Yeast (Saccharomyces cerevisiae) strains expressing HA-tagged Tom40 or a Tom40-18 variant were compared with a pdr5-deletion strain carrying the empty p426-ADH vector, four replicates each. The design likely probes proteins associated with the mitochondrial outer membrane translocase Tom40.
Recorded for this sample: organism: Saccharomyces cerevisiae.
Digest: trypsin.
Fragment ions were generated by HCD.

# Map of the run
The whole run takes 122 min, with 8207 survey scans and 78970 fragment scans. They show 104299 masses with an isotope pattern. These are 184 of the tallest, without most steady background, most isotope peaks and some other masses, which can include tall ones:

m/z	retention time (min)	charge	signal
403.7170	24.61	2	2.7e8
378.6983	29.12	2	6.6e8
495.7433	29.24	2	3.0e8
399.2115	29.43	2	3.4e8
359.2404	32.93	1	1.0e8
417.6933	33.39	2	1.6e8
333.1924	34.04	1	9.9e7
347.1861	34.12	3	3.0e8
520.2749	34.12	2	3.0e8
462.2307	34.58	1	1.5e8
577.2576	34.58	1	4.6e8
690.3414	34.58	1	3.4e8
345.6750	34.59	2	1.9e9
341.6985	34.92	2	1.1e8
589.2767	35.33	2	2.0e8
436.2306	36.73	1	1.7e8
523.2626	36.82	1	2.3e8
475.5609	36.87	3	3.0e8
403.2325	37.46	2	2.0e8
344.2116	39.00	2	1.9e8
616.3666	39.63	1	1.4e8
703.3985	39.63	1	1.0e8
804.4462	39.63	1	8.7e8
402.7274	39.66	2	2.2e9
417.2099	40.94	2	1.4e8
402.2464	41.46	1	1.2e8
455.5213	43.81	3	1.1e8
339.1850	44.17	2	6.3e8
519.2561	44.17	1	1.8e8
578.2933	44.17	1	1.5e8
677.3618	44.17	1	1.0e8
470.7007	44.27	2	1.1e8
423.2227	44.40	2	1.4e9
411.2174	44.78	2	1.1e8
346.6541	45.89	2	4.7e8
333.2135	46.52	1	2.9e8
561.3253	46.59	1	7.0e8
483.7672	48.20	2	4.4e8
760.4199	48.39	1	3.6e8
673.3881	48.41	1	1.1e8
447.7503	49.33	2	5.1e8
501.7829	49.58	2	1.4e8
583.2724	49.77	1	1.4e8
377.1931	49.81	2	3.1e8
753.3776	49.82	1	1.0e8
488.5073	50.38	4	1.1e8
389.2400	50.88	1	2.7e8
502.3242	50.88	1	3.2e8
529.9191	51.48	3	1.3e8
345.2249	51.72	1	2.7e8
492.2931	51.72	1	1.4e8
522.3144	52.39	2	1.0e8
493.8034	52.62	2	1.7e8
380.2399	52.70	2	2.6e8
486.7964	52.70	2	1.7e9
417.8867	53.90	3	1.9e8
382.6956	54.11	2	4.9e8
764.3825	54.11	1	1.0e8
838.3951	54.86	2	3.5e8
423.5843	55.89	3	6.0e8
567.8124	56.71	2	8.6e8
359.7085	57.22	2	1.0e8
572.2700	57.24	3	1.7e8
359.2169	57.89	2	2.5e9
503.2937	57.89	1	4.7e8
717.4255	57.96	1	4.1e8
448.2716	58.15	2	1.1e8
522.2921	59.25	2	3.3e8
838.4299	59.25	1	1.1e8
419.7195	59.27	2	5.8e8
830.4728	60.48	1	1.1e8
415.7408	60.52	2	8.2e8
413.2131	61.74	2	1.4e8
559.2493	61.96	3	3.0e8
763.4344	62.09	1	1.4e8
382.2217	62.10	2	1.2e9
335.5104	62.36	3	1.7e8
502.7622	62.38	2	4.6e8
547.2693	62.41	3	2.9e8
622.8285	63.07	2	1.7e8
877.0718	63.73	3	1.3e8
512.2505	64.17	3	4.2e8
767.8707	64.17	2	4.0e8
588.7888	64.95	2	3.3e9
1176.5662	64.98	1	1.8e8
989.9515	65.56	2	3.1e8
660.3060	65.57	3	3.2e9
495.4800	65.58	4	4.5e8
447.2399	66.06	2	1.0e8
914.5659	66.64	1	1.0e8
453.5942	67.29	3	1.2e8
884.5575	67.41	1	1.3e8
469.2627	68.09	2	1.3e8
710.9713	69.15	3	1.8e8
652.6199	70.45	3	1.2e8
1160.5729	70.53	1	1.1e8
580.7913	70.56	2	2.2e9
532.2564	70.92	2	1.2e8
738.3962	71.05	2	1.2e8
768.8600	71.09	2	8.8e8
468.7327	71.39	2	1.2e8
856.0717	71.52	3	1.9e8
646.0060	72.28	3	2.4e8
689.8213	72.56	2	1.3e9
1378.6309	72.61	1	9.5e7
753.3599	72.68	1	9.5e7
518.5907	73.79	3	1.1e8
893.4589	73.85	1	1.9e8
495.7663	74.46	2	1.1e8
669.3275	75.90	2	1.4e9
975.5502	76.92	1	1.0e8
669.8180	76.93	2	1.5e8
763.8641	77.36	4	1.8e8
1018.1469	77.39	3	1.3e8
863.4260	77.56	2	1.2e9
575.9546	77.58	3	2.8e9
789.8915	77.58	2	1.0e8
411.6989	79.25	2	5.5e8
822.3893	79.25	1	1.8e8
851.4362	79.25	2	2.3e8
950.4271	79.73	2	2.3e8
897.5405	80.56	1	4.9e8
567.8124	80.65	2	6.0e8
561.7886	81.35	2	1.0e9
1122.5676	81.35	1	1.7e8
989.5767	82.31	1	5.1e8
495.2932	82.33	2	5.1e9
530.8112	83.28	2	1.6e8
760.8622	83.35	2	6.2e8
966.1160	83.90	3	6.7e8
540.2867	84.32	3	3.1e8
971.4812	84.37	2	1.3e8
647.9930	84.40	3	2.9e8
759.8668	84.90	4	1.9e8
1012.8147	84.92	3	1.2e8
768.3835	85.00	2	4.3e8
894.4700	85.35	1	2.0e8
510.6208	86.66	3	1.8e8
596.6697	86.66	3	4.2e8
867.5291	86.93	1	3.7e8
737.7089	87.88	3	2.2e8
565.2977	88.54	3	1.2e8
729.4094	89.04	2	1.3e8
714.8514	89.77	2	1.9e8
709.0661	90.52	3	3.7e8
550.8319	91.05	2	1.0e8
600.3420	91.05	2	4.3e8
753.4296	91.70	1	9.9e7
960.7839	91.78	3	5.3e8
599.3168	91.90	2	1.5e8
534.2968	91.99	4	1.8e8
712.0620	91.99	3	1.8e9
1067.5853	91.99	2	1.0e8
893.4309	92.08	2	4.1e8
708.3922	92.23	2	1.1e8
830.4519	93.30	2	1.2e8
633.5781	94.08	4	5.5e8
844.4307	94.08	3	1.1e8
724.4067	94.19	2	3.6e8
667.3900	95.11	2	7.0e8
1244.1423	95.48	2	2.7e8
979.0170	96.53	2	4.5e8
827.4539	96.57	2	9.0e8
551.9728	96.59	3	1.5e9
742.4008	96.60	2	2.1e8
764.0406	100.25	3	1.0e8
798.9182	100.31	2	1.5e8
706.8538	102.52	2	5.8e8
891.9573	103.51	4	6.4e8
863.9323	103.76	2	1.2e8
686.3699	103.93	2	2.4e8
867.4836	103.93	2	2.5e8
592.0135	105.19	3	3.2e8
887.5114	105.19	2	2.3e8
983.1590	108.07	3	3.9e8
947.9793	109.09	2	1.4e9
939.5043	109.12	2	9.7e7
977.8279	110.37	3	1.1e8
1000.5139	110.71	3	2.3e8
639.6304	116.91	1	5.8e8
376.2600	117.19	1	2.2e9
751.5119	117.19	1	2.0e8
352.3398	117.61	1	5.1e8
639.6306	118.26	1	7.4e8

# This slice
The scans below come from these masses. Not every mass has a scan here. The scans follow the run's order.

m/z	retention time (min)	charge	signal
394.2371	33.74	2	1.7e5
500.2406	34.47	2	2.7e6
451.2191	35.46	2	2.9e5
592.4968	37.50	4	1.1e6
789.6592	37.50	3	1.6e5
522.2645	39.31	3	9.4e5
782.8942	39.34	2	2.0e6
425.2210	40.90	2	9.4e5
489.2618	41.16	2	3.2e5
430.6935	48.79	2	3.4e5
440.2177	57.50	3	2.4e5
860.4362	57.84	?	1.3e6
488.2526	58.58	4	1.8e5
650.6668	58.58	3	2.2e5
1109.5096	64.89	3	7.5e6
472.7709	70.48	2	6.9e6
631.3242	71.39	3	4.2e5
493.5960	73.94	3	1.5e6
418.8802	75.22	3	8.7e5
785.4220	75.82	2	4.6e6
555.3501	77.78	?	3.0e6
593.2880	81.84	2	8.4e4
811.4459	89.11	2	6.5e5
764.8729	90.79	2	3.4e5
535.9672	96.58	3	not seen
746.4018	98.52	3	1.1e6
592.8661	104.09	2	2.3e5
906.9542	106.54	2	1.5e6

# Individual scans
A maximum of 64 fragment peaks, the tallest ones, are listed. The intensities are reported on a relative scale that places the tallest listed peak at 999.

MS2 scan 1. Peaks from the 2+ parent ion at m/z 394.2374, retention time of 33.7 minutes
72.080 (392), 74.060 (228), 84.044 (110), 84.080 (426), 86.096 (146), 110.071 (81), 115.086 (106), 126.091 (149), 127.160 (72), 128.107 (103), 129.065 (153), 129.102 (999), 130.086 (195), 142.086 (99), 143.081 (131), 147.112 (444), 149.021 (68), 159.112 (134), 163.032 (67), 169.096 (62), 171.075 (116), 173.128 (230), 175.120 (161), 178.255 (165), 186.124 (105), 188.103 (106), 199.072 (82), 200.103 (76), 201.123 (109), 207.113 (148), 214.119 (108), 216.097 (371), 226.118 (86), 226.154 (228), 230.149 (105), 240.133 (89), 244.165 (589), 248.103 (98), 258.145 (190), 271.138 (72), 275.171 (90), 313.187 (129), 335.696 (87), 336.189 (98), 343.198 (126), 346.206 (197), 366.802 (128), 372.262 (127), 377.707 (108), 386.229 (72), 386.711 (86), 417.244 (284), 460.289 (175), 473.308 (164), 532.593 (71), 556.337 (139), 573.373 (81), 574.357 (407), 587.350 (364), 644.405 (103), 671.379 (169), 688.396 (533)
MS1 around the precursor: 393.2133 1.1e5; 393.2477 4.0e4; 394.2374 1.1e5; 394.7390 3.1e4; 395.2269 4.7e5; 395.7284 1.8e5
Peak assignments: no ion series assigned
Possible identities: not identified

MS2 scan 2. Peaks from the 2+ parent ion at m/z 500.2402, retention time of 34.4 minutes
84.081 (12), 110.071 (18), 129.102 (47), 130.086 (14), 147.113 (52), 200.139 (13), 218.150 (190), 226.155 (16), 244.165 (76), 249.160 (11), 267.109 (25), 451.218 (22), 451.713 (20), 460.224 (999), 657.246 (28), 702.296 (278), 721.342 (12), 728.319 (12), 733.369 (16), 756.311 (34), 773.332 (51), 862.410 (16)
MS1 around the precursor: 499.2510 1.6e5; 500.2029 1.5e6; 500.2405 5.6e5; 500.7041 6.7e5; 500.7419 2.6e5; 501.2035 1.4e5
Peak assignments: 84.081 -> immonium K-NH3 | 110.071 -> immonium H | 129.102 -> y1-H2O | 130.086 -> y1-NH3 | 147.113 -> y1 | 226.155 -> y2-H2O | 244.165 -> y2 | 267.109 -> b2 | 657.246 -> b6 | 728.319 -> a7 | 733.369 -> y7 | 756.311 -> b7 | 862.410 -> y8
Possible identities:
- HESSSEVPK, 90%

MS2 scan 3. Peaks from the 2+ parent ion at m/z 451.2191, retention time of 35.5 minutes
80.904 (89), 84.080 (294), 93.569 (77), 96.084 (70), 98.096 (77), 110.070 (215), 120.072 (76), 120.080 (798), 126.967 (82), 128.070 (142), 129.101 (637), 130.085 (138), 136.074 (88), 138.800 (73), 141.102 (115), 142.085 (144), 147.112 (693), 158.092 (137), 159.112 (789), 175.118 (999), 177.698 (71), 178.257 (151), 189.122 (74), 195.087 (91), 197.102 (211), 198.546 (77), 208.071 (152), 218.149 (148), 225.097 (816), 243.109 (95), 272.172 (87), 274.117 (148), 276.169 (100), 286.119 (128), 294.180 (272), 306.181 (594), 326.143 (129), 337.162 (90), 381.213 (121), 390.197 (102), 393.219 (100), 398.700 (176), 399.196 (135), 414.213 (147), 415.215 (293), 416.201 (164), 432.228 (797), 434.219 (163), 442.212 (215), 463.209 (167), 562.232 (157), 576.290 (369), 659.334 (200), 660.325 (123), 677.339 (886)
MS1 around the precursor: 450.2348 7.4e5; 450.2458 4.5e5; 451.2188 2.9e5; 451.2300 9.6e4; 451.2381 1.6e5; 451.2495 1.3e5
Peak assignments: 110.070 -> immonium H | 158.092 -> y1-NH3 | 175.118 -> y1 | 197.102 -> a2 | 225.097 -> b2 | 326.143 -> b3 | 398.700 -> y6-H2O++ | 442.212 -> precursor-H2O++ | 463.209 -> y3 | 576.290 -> y4 | 659.334 -> y5-H2O | 677.339 -> y5
Possible identities:
- SHTLC[+71.0371]NR, 90%

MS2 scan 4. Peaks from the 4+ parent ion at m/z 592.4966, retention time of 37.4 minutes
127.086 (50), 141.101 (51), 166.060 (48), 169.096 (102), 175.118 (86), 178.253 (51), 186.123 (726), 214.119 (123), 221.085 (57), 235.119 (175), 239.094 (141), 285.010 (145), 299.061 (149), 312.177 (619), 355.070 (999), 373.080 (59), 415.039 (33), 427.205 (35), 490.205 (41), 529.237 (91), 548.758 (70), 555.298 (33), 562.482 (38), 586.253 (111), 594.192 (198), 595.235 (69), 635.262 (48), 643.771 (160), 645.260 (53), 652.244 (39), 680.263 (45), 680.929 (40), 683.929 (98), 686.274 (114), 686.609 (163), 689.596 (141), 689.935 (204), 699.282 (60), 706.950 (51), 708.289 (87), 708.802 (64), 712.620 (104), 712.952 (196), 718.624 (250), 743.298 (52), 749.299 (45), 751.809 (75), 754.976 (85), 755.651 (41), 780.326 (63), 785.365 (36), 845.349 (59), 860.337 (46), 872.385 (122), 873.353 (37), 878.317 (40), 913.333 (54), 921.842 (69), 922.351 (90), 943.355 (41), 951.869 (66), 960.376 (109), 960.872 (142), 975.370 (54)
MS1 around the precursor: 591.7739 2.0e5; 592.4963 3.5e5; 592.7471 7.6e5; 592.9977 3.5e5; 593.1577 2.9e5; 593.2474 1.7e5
Peak assignments: 175.118 -> y1 | 186.123 -> a2 | 214.119 -> b2 | 235.119 -> int. PH | 312.177 -> y2 | 427.205 -> y3 | 529.237 -> y9++ | 555.298 -> y4 | 586.253 -> y10++ | 635.262 -> y11-NH3++ | 643.771 -> y11++ | 686.274 -> y18+++ | 686.609 -> y18+++ isotope | 699.282 -> y12-H2O++ | 708.289 -> y12++ | 718.624 -> y19+++ | 743.298 -> y13-NH3++ | 751.809 -> y13++ | 780.326 -> y14++ | 872.385 -> y7 | 951.869 -> y17-NH3++ | 960.376 -> y17++ | 960.872 -> y17++ isotope
Possible identities:
- NVPHGC[+71.0371]EGSEDNGQSDDKDHR, 90%

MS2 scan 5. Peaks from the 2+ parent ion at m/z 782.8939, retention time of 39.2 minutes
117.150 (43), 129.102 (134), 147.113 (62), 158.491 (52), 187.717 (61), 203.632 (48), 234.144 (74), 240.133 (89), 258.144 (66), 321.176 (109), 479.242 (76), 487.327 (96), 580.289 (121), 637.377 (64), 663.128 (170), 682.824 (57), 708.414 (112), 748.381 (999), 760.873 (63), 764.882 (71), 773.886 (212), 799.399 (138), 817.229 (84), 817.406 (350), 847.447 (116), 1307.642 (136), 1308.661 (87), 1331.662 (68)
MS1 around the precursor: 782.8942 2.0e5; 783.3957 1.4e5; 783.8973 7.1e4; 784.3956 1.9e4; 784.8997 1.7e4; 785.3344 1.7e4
Peak assignments: 129.102 -> y1-H2O | 147.113 -> y1 | 234.144 -> y2 | 240.133 -> b2-H2O | 258.144 -> b2 | 321.176 -> y3 | 479.242 -> y5 | 580.289 -> y6 | 748.381 -> y8 | 773.886 -> precursor-H2O++ | 799.399 -> b8-H2O | 817.406 -> b8 | 847.447 -> y9 | 1307.642 -> y14
Possible identities:
- KEGSTNTVPATSASSK, 99%

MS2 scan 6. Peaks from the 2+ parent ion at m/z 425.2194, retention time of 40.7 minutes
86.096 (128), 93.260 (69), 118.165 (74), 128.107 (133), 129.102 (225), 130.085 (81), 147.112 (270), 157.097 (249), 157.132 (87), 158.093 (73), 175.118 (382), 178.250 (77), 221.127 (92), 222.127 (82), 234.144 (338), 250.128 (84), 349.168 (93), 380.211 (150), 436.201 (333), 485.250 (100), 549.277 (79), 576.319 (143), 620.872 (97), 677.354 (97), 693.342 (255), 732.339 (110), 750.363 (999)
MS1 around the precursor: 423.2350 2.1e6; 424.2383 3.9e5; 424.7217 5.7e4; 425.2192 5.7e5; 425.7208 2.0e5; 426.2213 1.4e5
Peak assignments: 86.096 -> immonium L/I | 129.102 -> a2 | 130.085 -> y1-NH3 | 147.112 -> y1 | 157.097 -> b2 | 234.144 -> y2 | 349.168 -> y3 | 436.201 -> y4 | 693.342 -> y7 | 732.339 -> y8-H2O | 750.363 -> y8
Possible identities:
- VGGSISDSK, 99%

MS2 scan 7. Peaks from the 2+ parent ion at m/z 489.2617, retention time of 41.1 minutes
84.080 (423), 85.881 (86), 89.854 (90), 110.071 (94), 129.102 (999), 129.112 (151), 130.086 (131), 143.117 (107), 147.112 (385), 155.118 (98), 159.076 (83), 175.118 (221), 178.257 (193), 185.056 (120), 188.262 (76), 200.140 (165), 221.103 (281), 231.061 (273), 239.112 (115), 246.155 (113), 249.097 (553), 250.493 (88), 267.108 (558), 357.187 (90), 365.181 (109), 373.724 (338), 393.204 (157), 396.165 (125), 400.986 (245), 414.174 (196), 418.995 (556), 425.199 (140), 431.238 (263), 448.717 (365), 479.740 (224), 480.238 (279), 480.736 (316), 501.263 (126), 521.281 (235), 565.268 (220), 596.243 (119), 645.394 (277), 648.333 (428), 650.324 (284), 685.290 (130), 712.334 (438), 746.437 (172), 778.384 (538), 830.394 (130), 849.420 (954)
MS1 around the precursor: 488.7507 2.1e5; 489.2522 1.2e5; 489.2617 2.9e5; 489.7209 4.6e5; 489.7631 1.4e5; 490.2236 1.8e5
Peak assignments: 84.080 -> immonium K-NH3 | 129.112 -> immonium R | 175.118 -> y1 | 200.140 -> b2 | 246.155 -> y2 | 357.187 -> y3-NH3 | 393.204 -> b7-H2O++ | 521.281 -> y4 | 650.324 -> y5 | 778.384 -> y6 | 849.420 -> y7
Possible identities:
- KAQEFQAR, 99%

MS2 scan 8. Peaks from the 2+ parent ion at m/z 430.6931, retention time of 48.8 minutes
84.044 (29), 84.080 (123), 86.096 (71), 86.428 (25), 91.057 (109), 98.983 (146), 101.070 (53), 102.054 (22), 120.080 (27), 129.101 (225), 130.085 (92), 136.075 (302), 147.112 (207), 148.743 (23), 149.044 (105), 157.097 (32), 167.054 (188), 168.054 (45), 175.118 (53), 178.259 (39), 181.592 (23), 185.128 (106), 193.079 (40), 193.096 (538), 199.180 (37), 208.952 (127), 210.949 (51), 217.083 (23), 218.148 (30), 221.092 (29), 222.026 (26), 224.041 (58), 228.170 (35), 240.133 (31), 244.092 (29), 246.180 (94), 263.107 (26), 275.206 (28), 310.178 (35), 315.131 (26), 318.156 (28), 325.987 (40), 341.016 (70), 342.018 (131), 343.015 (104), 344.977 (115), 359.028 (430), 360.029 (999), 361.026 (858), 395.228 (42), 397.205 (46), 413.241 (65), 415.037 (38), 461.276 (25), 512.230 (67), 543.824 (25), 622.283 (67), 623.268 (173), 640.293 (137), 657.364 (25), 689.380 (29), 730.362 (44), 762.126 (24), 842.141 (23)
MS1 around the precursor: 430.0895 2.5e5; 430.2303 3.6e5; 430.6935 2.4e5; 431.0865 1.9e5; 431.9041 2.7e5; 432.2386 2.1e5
Peak assignments: 84.044 -> immonium Q-NH3 | 84.080 -> immonium K-NH3 | 101.070 -> immonium Q | 129.101 -> y1-H2O | 130.085 -> y1-NH3 | 136.075 -> immonium Y | 147.112 -> y1 | 193.096 -> a2 | 221.092 -> b2 | 310.178 -> y2 | 397.205 -> y3 | 512.230 -> y4 | 622.283 -> y5-H2O | 623.268 -> y5-NH3 | 640.293 -> y5
Possible identities:
- GYQDSYK, 99%

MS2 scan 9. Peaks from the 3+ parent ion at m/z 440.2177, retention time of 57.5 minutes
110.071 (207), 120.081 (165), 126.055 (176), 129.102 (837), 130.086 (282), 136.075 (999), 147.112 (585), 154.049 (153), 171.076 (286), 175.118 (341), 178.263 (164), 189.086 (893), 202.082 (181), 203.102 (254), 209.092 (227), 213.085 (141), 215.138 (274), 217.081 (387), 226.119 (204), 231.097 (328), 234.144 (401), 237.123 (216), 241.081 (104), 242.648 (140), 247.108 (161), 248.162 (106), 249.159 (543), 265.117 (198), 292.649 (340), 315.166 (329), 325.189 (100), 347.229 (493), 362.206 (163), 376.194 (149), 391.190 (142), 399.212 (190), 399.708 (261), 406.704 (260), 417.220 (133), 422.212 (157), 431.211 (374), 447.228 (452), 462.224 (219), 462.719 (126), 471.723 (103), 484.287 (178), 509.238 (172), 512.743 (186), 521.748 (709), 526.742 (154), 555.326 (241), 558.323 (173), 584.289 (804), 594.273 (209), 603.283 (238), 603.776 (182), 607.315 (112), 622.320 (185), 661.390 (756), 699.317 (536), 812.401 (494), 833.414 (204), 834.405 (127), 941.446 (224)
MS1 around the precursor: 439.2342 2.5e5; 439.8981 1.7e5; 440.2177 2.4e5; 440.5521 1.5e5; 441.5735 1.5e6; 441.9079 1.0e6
Peak assignments: 110.071 -> immonium H | 136.075 -> immonium Y | 175.118 -> y1 | 249.159 -> a2 | 292.649 -> y5++ | 376.194 -> y3 | 406.704 -> y7++ | 447.228 -> y4 | 462.224 -> y8-H2O++ | 512.743 -> y9-H2O++ | 521.748 -> y9++ | 584.289 -> y5 | 594.273 -> y10-H2O++ | 603.283 -> y10++ | 699.317 -> y6 | 812.401 -> y7 | 941.446 -> y8
Possible identities:
- IYTELDHANSR, 99%

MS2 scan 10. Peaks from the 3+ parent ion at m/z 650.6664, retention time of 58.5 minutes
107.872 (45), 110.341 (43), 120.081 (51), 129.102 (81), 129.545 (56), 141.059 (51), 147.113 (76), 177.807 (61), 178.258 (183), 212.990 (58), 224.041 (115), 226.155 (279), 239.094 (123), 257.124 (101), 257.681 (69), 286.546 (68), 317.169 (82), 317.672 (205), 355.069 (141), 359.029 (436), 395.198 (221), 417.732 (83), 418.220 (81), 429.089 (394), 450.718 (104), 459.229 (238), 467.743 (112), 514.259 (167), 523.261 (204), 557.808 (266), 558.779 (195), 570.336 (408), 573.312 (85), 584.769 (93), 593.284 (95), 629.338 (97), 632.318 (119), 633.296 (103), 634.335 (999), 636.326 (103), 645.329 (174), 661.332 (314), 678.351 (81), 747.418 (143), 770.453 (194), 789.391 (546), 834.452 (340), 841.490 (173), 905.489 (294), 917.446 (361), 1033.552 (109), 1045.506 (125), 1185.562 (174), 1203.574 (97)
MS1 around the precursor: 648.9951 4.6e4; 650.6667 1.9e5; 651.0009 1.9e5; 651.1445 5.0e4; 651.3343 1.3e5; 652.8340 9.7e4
Peak assignments: 120.081 -> b2-NH3++ | 257.124 -> int. QQ | 317.672 -> y5++ | 395.198 -> b6++ | 417.732 -> y7++ | 450.718 -> b7-NH3++ | 459.229 -> b7++ | 514.259 -> b4 | 523.261 -> b8++ | 558.779 -> b9++ | 570.336 -> y5-CH4SO | 593.284 -> b10-H2O++ | 629.338 -> precursor-CH4SO+++ | 634.335 -> y5 | 636.326 -> y11-H2O++ | 645.329 -> y11++ | 661.332 -> b5 | 747.418 -> y6 | 770.453 -> y7-CH4SO | 789.391 -> b6 | 834.452 -> y7 | 841.490 -> y8-CH4SO | 905.489 -> y8 | 917.446 -> b7 | 1033.552 -> y9 | 1045.506 -> b8 | 1185.562 -> b10-H2O | 1203.574 -> b10
Possible identities:
- VREEFQQQASLPSM[+15.9949]KR, 99%

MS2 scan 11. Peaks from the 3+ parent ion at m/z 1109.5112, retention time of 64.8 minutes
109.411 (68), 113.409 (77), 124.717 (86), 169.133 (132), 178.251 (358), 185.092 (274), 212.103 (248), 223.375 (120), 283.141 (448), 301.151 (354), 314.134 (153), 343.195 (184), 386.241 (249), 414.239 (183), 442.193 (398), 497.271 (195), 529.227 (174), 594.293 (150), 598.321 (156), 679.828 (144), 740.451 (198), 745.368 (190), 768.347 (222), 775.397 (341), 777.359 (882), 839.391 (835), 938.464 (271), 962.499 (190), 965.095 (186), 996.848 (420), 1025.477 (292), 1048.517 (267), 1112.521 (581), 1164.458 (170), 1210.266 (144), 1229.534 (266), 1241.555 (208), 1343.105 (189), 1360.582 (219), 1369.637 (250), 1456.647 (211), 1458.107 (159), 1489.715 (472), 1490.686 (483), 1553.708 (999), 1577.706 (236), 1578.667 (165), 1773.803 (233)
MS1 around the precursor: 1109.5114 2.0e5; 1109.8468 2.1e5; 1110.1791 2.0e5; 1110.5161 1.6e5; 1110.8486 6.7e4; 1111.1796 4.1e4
Peak assignments: 185.092 -> int. SP | 212.103 -> b3-H2O | 283.141 -> b4-H2O | 301.151 -> b4 | 314.134 -> int. PSE | 343.195 -> y3-NH3 | 386.241 -> a5 | 414.239 -> b5 | 442.193 -> int. PSEQ | 497.271 -> b6-H2O | 529.227 -> int. PSEQS | 594.293 -> y5 | 768.347 -> y15-H2O++ | 775.397 -> y8-CH4SO | 777.359 -> y15++ | 839.391 -> y8 | 938.464 -> y9 | 1025.477 -> y10 | 1112.521 -> y11 | 1369.637 -> y13 | 1456.647 -> y14 | 1489.715 -> y15-CH4SO | 1490.686 -> b15 | 1553.708 -> y15 | 1577.706 -> b16 | 1773.803 -> b18
Possible identities:
- AASALTESSDNEKDASPVPSEQSSVSSAM[+15.9949]SNVK, 90%

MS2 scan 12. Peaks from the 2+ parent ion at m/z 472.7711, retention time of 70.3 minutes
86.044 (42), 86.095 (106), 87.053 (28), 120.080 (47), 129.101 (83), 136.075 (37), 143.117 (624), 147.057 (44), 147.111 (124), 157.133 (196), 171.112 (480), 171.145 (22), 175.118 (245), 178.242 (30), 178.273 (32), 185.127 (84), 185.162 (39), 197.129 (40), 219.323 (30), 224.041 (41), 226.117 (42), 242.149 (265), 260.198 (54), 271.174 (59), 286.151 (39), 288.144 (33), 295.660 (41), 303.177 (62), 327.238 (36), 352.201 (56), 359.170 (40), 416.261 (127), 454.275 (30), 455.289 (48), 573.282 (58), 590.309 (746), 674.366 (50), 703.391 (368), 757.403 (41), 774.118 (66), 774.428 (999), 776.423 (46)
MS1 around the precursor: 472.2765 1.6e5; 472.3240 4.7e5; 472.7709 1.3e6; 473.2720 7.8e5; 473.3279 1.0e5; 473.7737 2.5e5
Peak assignments: 86.095 -> immonium L/I | 143.117 -> a2 | 157.133 -> int. AI-CO | 171.112 -> b2 | 175.118 -> y1 | 185.127 -> int. AI | 242.149 -> b3 | 286.151 -> y2-NH3 | 295.660 -> y4++ | 303.177 -> y2 | 352.201 -> y5++ | 416.261 -> y3 | 573.282 -> y4-NH3 | 590.309 -> y4 | 703.391 -> y5 | 757.403 -> y6-NH3 | 774.428 -> y6
Possible identities:
- AVAIC[+71.0371]LQR, 90%

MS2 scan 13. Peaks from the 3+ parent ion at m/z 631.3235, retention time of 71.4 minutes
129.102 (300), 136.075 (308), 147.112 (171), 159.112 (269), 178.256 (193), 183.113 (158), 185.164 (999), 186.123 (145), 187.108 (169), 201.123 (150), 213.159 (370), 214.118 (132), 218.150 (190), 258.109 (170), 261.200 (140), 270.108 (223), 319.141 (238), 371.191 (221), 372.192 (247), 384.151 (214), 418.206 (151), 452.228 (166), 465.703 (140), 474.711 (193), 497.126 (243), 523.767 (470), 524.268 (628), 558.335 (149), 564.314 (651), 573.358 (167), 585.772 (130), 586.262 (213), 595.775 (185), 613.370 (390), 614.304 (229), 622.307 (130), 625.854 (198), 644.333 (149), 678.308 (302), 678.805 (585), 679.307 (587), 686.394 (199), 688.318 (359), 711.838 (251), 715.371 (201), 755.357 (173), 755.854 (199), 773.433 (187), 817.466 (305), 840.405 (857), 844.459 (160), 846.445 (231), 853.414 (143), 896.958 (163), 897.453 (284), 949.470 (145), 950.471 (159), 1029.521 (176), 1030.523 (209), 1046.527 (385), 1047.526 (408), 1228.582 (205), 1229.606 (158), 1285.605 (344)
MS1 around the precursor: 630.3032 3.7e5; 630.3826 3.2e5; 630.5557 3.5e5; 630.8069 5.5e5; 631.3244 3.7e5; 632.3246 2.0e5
Peak assignments: 129.102 -> y1-H2O | 136.075 -> immonium Y | 147.112 -> y1 | 185.164 -> a2 | 201.123 -> y2-NH3 | 213.159 -> b2 | 218.150 -> y2 | 711.838 -> y13++ | 755.357 -> y14++ | 755.854 -> y14++ isotope | 840.405 -> y16++ | 1228.582 -> y11 | 1285.605 -> y12
Possible identities:
- VIAVSHGPSGSNYEYLAK, 90%

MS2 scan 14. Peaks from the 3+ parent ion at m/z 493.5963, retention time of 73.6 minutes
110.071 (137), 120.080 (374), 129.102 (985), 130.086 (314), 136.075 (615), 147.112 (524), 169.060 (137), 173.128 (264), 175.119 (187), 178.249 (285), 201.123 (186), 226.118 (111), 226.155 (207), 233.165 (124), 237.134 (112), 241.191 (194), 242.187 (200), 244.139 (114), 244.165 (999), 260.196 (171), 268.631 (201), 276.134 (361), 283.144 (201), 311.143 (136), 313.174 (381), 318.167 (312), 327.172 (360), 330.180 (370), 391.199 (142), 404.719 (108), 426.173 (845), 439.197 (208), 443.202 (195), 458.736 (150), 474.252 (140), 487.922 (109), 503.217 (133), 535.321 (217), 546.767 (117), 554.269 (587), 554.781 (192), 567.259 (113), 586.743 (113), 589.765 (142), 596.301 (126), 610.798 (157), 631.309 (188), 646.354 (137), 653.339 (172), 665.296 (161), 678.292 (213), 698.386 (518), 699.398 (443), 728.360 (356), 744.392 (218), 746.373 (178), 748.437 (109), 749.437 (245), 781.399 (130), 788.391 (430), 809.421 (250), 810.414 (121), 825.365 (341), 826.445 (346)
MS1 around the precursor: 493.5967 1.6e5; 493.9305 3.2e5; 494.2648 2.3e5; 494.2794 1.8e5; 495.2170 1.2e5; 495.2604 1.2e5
Peak assignments: 120.080 -> immonium F | 129.102 -> y1-H2O | 130.086 -> y1-NH3 | 136.075 -> immonium Y | 147.112 -> y1 | 242.187 -> y2-H2O | 260.196 -> y2 | 268.631 -> b5-H2O++ | 311.143 -> b3 | 318.167 -> b6-H2O++ | 327.172 -> b6++ | 391.199 -> b7++ | 426.173 -> b4 | 439.197 -> int. QYF | 487.922 -> precursor-NH3+++ | 535.321 -> y4 | 554.269 -> b5 | 567.259 -> int. QYFQ | 653.339 -> b6 | 698.386 -> y5 | 781.399 -> b7 | 809.421 -> y6-NH3 | 826.445 -> y6
Possible identities:
- RN[-17.0265]GDKVQYFQIK, 70%

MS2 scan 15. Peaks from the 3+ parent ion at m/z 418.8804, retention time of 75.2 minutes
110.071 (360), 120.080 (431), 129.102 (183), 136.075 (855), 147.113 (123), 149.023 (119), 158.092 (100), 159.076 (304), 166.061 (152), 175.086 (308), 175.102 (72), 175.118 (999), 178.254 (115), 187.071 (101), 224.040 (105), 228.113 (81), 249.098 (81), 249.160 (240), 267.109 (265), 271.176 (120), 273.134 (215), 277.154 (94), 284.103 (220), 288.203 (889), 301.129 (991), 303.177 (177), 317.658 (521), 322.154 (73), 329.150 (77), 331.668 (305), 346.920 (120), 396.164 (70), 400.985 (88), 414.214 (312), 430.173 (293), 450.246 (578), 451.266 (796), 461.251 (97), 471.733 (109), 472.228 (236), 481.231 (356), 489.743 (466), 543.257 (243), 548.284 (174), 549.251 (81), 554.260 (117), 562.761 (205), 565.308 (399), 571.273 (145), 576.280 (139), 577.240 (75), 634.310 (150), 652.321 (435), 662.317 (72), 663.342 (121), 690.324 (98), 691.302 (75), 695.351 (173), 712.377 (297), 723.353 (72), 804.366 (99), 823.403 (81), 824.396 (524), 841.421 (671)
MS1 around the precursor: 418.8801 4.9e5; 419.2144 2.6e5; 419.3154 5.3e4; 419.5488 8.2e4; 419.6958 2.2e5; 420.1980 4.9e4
Peak assignments: 110.071 -> immonium H | 120.080 -> immonium F | 136.075 -> immonium Y | 158.092 -> y1-NH3 | 175.118 -> y1 | 249.098 -> int. HE-H2O | 249.160 -> a2 | 267.109 -> int. HE | 271.176 -> y2-NH3 | 273.134 -> int. YH-CO | 277.154 -> b2 | 288.203 -> y2 | 301.129 -> int. YH | 414.214 -> b3 | 430.173 -> int. YHE | 451.266 -> y3 | 481.231 -> y7-NH3++ | 489.743 -> y7++ | 543.257 -> b4 | 548.284 -> y4-NH3 | 562.761 -> y8-NH3++ | 565.308 -> y4 | 571.273 -> y8++ | 577.240 -> int. YHEF | 690.324 -> b5 | 695.351 -> y5-NH3 | 712.377 -> y5 | 804.366 -> b6 | 823.403 -> y6-H2O | 824.396 -> y6-NH3 | 841.421 -> y6
Possible identities:
- LYHEFNYIR, 99%

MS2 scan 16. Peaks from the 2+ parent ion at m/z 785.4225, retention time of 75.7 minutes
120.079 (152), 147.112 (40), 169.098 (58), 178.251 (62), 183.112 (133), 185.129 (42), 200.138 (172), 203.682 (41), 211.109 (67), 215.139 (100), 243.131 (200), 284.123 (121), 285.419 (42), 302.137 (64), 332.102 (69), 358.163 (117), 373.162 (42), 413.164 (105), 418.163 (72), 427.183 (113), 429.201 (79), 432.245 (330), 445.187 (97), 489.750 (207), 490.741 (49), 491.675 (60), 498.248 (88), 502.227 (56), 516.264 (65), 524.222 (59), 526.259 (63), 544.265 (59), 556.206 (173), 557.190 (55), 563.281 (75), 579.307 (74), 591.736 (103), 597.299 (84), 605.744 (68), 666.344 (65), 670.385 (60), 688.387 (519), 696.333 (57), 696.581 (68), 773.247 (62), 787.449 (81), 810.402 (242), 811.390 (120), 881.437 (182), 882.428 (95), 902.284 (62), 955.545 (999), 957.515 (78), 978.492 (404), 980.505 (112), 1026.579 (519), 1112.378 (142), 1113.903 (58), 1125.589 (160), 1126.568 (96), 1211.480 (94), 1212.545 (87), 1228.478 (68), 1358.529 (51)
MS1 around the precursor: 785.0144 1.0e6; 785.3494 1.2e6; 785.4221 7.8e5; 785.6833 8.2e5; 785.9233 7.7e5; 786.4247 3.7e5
Peak assignments: 147.112 -> y1 | 215.139 -> a2 | 243.131 -> b2 | 358.163 -> b3 | 427.183 -> b4-H2O | 445.187 -> b4 | 516.264 -> a5 | 526.259 -> b5-H2O | 544.265 -> b5 | 597.299 -> b6-H2O | 670.385 -> y6-H2O | 688.387 -> y6 | 787.449 -> y7 | 955.545 -> y9 | 1026.579 -> y10
Possible identities:
- LEDSVAPAVPTETIK, 99%

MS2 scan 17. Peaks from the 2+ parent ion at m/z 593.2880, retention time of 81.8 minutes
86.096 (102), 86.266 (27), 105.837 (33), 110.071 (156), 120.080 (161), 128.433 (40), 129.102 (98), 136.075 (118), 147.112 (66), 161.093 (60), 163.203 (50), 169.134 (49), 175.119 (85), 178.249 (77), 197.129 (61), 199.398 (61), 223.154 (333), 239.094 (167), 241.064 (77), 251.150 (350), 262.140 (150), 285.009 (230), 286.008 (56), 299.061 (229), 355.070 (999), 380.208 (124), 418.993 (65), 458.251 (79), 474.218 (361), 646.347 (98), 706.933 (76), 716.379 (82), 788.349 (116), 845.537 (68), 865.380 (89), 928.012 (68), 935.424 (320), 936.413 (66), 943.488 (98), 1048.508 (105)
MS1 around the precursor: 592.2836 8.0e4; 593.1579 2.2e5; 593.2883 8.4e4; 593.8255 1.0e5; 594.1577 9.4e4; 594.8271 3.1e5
Peak assignments: 86.096 -> immonium L/I | 110.071 -> immonium H | 120.080 -> immonium F | 129.102 -> y1-H2O | 147.112 -> y1 | 223.154 -> a2 | 251.150 -> b2 | 262.140 -> y2 | 380.208 -> b3-H2O | 474.218 -> y4 | 788.349 -> y6 | 935.424 -> y7 | 1048.508 -> y8
Possible identities:
- HLFWQPN[+0.9840]DK, 98%

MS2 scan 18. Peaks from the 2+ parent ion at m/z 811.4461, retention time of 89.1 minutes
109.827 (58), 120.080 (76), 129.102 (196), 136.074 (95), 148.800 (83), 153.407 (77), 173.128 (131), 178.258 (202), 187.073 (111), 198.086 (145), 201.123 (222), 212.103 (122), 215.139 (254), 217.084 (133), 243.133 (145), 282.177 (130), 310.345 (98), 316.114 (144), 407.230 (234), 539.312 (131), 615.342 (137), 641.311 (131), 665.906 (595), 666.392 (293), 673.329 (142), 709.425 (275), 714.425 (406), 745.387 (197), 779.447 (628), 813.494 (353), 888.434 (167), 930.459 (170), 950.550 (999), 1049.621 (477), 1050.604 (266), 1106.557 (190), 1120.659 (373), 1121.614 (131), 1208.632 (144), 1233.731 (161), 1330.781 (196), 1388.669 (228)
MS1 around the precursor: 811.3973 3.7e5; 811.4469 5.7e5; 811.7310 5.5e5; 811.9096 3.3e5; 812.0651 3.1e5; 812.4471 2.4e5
Peak assignments: 665.906 -> y13++ | 709.425 -> y14++ | 714.425 -> y7 | 779.447 -> precursor-CH4SO++ | 813.494 -> y8 | 950.550 -> y9 | 1049.621 -> y10 | 1120.659 -> y11 | 1233.731 -> y12 | 1330.781 -> y13
Possible identities:
- GM[+15.9949]SPLAVHVVNVLGGR, 99%

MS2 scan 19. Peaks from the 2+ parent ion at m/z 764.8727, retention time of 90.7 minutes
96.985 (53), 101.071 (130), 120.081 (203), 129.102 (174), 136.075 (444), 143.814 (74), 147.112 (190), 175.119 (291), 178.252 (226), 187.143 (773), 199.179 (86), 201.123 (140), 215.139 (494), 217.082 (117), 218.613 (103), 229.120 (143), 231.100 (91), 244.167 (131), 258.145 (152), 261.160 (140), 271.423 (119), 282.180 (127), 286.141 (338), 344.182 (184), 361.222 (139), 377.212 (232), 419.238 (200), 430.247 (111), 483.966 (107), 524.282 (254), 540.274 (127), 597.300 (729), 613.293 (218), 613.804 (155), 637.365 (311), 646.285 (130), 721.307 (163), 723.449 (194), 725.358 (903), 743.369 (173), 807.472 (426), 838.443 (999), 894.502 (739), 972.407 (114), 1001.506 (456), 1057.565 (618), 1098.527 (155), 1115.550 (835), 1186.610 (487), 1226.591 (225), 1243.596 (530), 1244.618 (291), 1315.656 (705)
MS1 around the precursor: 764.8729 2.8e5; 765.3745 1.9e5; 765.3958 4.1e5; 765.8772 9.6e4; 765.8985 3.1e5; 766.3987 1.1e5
Peak assignments: 101.071 -> immonium Q | 136.075 -> immonium Y | 175.119 -> y1 | 258.145 -> a3 | 286.141 -> b3 | 377.212 -> y3 | 540.274 -> y4 | 597.300 -> y5 | 725.358 -> y6 | 838.443 -> y7 | 1001.506 -> y8 | 1098.527 -> y9-NH3 | 1115.550 -> y9 | 1226.591 -> y10-NH3 | 1243.596 -> y10
Possible identities:
- DGIQNYLQGYTTR, 99%
Looks chimeric with: TLEEYSGIIYVSR (2+, m/z 765.40): 215.139 -> b2 | 344.182 -> b3 | 361.222 -> y3 | 524.282 -> y4 | 637.365 -> y5 | 807.472 -> y7 | 894.502 -> y8 | 1057.565 -> y9 | 1186.610 -> y10 | 1315.656 -> y11

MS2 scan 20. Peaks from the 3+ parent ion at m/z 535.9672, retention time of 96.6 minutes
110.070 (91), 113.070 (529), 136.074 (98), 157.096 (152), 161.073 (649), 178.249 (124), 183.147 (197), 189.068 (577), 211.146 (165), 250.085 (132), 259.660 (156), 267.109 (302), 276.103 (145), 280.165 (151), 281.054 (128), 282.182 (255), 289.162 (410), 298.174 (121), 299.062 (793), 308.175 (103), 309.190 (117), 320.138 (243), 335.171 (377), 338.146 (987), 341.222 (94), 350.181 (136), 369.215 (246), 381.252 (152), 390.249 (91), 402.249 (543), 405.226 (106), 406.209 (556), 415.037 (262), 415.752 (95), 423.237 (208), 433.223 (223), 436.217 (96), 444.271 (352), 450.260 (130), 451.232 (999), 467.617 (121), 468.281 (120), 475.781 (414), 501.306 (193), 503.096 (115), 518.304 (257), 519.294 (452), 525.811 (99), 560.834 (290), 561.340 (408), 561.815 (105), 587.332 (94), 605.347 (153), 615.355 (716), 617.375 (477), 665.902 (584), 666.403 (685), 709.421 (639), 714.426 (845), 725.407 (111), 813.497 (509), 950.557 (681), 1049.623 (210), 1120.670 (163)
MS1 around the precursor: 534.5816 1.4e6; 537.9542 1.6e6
Compared with scan 18, this peptide measures about 16.00 Da lighter. Shared peaks include that scan's y7, y8, y9, y10, y11, y13++ and y14++.
Peak assignments: 110.070 -> immonium H | 161.073 -> a2 | 183.147 -> int. PL-CO | 189.068 -> b2 | 211.146 -> int. PL | 276.103 -> b3 | 282.182 -> int. PLA | 289.162 -> y3 | 308.175 -> int. AVH | 369.215 -> int. SPLA | 381.252 -> int. PLAV | 402.249 -> y4 | 444.271 -> y13+++ | 475.781 -> y9++ | 560.834 -> y11++ | 615.355 -> y6 | 617.375 -> y12++ | 665.902 -> y13++ | 666.403 -> y13++ isotope | 709.421 -> y14++ | 714.426 -> y7 | 813.497 -> y8 | 950.557 -> y9 | 1049.623 -> y10 | 1120.670 -> y11
Possible identities:
- GMSPLAVHVVNVLGGR, 99%

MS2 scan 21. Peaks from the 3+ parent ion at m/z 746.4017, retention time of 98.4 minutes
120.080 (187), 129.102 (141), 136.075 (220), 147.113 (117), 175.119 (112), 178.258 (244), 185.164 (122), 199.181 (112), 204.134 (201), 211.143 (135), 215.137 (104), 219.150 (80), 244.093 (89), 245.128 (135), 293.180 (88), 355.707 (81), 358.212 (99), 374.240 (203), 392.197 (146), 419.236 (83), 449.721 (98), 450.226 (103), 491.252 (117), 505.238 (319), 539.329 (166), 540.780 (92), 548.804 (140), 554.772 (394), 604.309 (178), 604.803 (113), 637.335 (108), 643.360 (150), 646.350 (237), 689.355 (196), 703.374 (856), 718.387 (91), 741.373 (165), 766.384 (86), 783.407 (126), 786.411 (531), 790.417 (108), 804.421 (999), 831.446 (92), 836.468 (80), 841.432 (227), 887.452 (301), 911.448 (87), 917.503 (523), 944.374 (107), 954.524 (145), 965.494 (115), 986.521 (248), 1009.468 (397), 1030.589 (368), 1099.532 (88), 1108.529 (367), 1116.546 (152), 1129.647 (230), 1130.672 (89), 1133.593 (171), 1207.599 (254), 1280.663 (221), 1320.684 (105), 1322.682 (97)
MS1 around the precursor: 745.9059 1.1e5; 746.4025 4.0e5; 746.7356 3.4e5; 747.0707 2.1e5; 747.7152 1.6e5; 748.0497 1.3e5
Peak assignments: 120.080 -> immonium F | 129.102 -> y1-H2O | 147.113 -> y1 | 204.134 -> y2 | 215.137 -> int. TL | 244.093 -> int. DQ | 374.240 -> y4 | 491.252 -> int. FTLE | 505.238 -> b8++ | 554.772 -> b9++ | 604.309 -> b10++ | 637.335 -> b5 | 646.350 -> y7 | 703.374 -> y8 | 766.384 -> b6 | 786.411 -> y9-H2O | 804.421 -> y9 | 917.503 -> y10 | 1009.468 -> b8 | 1030.589 -> y11 | 1108.529 -> b9 | 1129.647 -> y12 | 1207.599 -> b10 | 1320.684 -> b11
Possible identities:
- M[+15.9949]KFTLEDQVVLITGGSQGLGK, 99%

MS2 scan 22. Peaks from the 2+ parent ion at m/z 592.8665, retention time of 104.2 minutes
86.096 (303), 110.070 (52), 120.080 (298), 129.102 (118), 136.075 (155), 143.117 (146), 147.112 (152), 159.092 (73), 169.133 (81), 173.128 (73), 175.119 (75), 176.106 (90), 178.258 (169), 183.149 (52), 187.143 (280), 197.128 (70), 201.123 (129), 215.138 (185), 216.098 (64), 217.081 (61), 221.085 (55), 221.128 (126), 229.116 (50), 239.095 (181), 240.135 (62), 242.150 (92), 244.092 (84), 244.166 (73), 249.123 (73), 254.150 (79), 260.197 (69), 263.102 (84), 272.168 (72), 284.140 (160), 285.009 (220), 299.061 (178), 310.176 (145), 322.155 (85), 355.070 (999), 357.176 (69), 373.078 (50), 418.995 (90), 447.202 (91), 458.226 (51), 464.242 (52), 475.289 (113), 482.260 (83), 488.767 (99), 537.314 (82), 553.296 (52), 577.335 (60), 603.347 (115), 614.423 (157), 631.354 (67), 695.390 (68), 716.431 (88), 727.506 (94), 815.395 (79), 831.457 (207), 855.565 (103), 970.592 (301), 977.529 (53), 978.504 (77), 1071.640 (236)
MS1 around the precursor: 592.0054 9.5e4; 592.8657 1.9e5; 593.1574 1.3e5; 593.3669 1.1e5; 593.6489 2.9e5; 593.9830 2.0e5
Peak assignments: 86.096 -> immonium L/I | 129.102 -> y1-H2O | 147.112 -> y1 | 187.143 -> a2 | 197.128 -> b2-H2O | 215.138 -> b2 | 260.197 -> y2 | 357.176 -> int. DQI | 458.226 -> b4 | 553.296 -> b5-H2O | 614.423 -> y5 | 727.506 -> y6 | 855.565 -> y7 | 970.592 -> y8 | 1071.640 -> y9
Possible identities:
- ITDQILQLLK, 99%

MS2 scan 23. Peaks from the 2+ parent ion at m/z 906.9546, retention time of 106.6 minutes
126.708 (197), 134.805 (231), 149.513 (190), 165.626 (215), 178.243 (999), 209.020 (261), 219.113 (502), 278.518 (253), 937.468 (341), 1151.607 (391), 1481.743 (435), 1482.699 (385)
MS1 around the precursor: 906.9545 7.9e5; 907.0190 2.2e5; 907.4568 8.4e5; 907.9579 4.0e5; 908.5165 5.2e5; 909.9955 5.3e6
Peak assignments: 219.113 -> b2 | 937.468 -> y8 | 1151.607 -> y10
Possible identities:
- AFISQDLTDTIDQFAK, 60%

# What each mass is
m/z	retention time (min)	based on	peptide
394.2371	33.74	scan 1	no label
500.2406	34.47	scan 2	HESSSEVPK
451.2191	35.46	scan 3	SHTLC[+71.0371]NR
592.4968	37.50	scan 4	NVPHGC[+71.0371]EGSEDNGQSDDKDHR
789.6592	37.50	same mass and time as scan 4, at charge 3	NVPHGC[+71.0371]EGSEDNGQSDDKDHR
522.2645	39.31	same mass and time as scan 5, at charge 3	KEGSTNTVPATSASSK
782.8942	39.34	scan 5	KEGSTNTVPATSASSK
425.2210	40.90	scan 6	VGGSISDSK
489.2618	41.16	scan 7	KAQEFQAR
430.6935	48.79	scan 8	GYQDSYK
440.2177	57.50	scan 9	IYTELDHANSR
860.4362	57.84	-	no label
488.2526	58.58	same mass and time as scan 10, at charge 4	VREEFQQQASLPSM[+15.9949]KR
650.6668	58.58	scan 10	VREEFQQQASLPSM[+15.9949]KR
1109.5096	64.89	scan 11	AASALTESSDNEKDASPVPSEQSSVSSAM[+15.9949]SNVK
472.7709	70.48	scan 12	AVAIC[+71.0371]LQR
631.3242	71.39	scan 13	VIAVSHGPSGSNYEYLAK
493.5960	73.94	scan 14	RN[-17.0265]GDKVQYFQIK (uncertain)
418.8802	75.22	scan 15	LYHEFNYIR
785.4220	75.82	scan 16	LEDSVAPAVPTETIK
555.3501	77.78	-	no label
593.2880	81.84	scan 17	HLFWQPN[+0.9840]DK
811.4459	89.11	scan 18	GM[+15.9949]SPLAVHVVNVLGGR
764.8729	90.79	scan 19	DGIQNYLQGYTTR
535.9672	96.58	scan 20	GMSPLAVHVVNVLGGR
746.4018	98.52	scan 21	M[+15.9949]KFTLEDQVVLITGGSQGLGK
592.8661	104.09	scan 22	ITDQILQLLK
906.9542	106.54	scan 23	AFISQDLTDTIDQFAK (uncertain)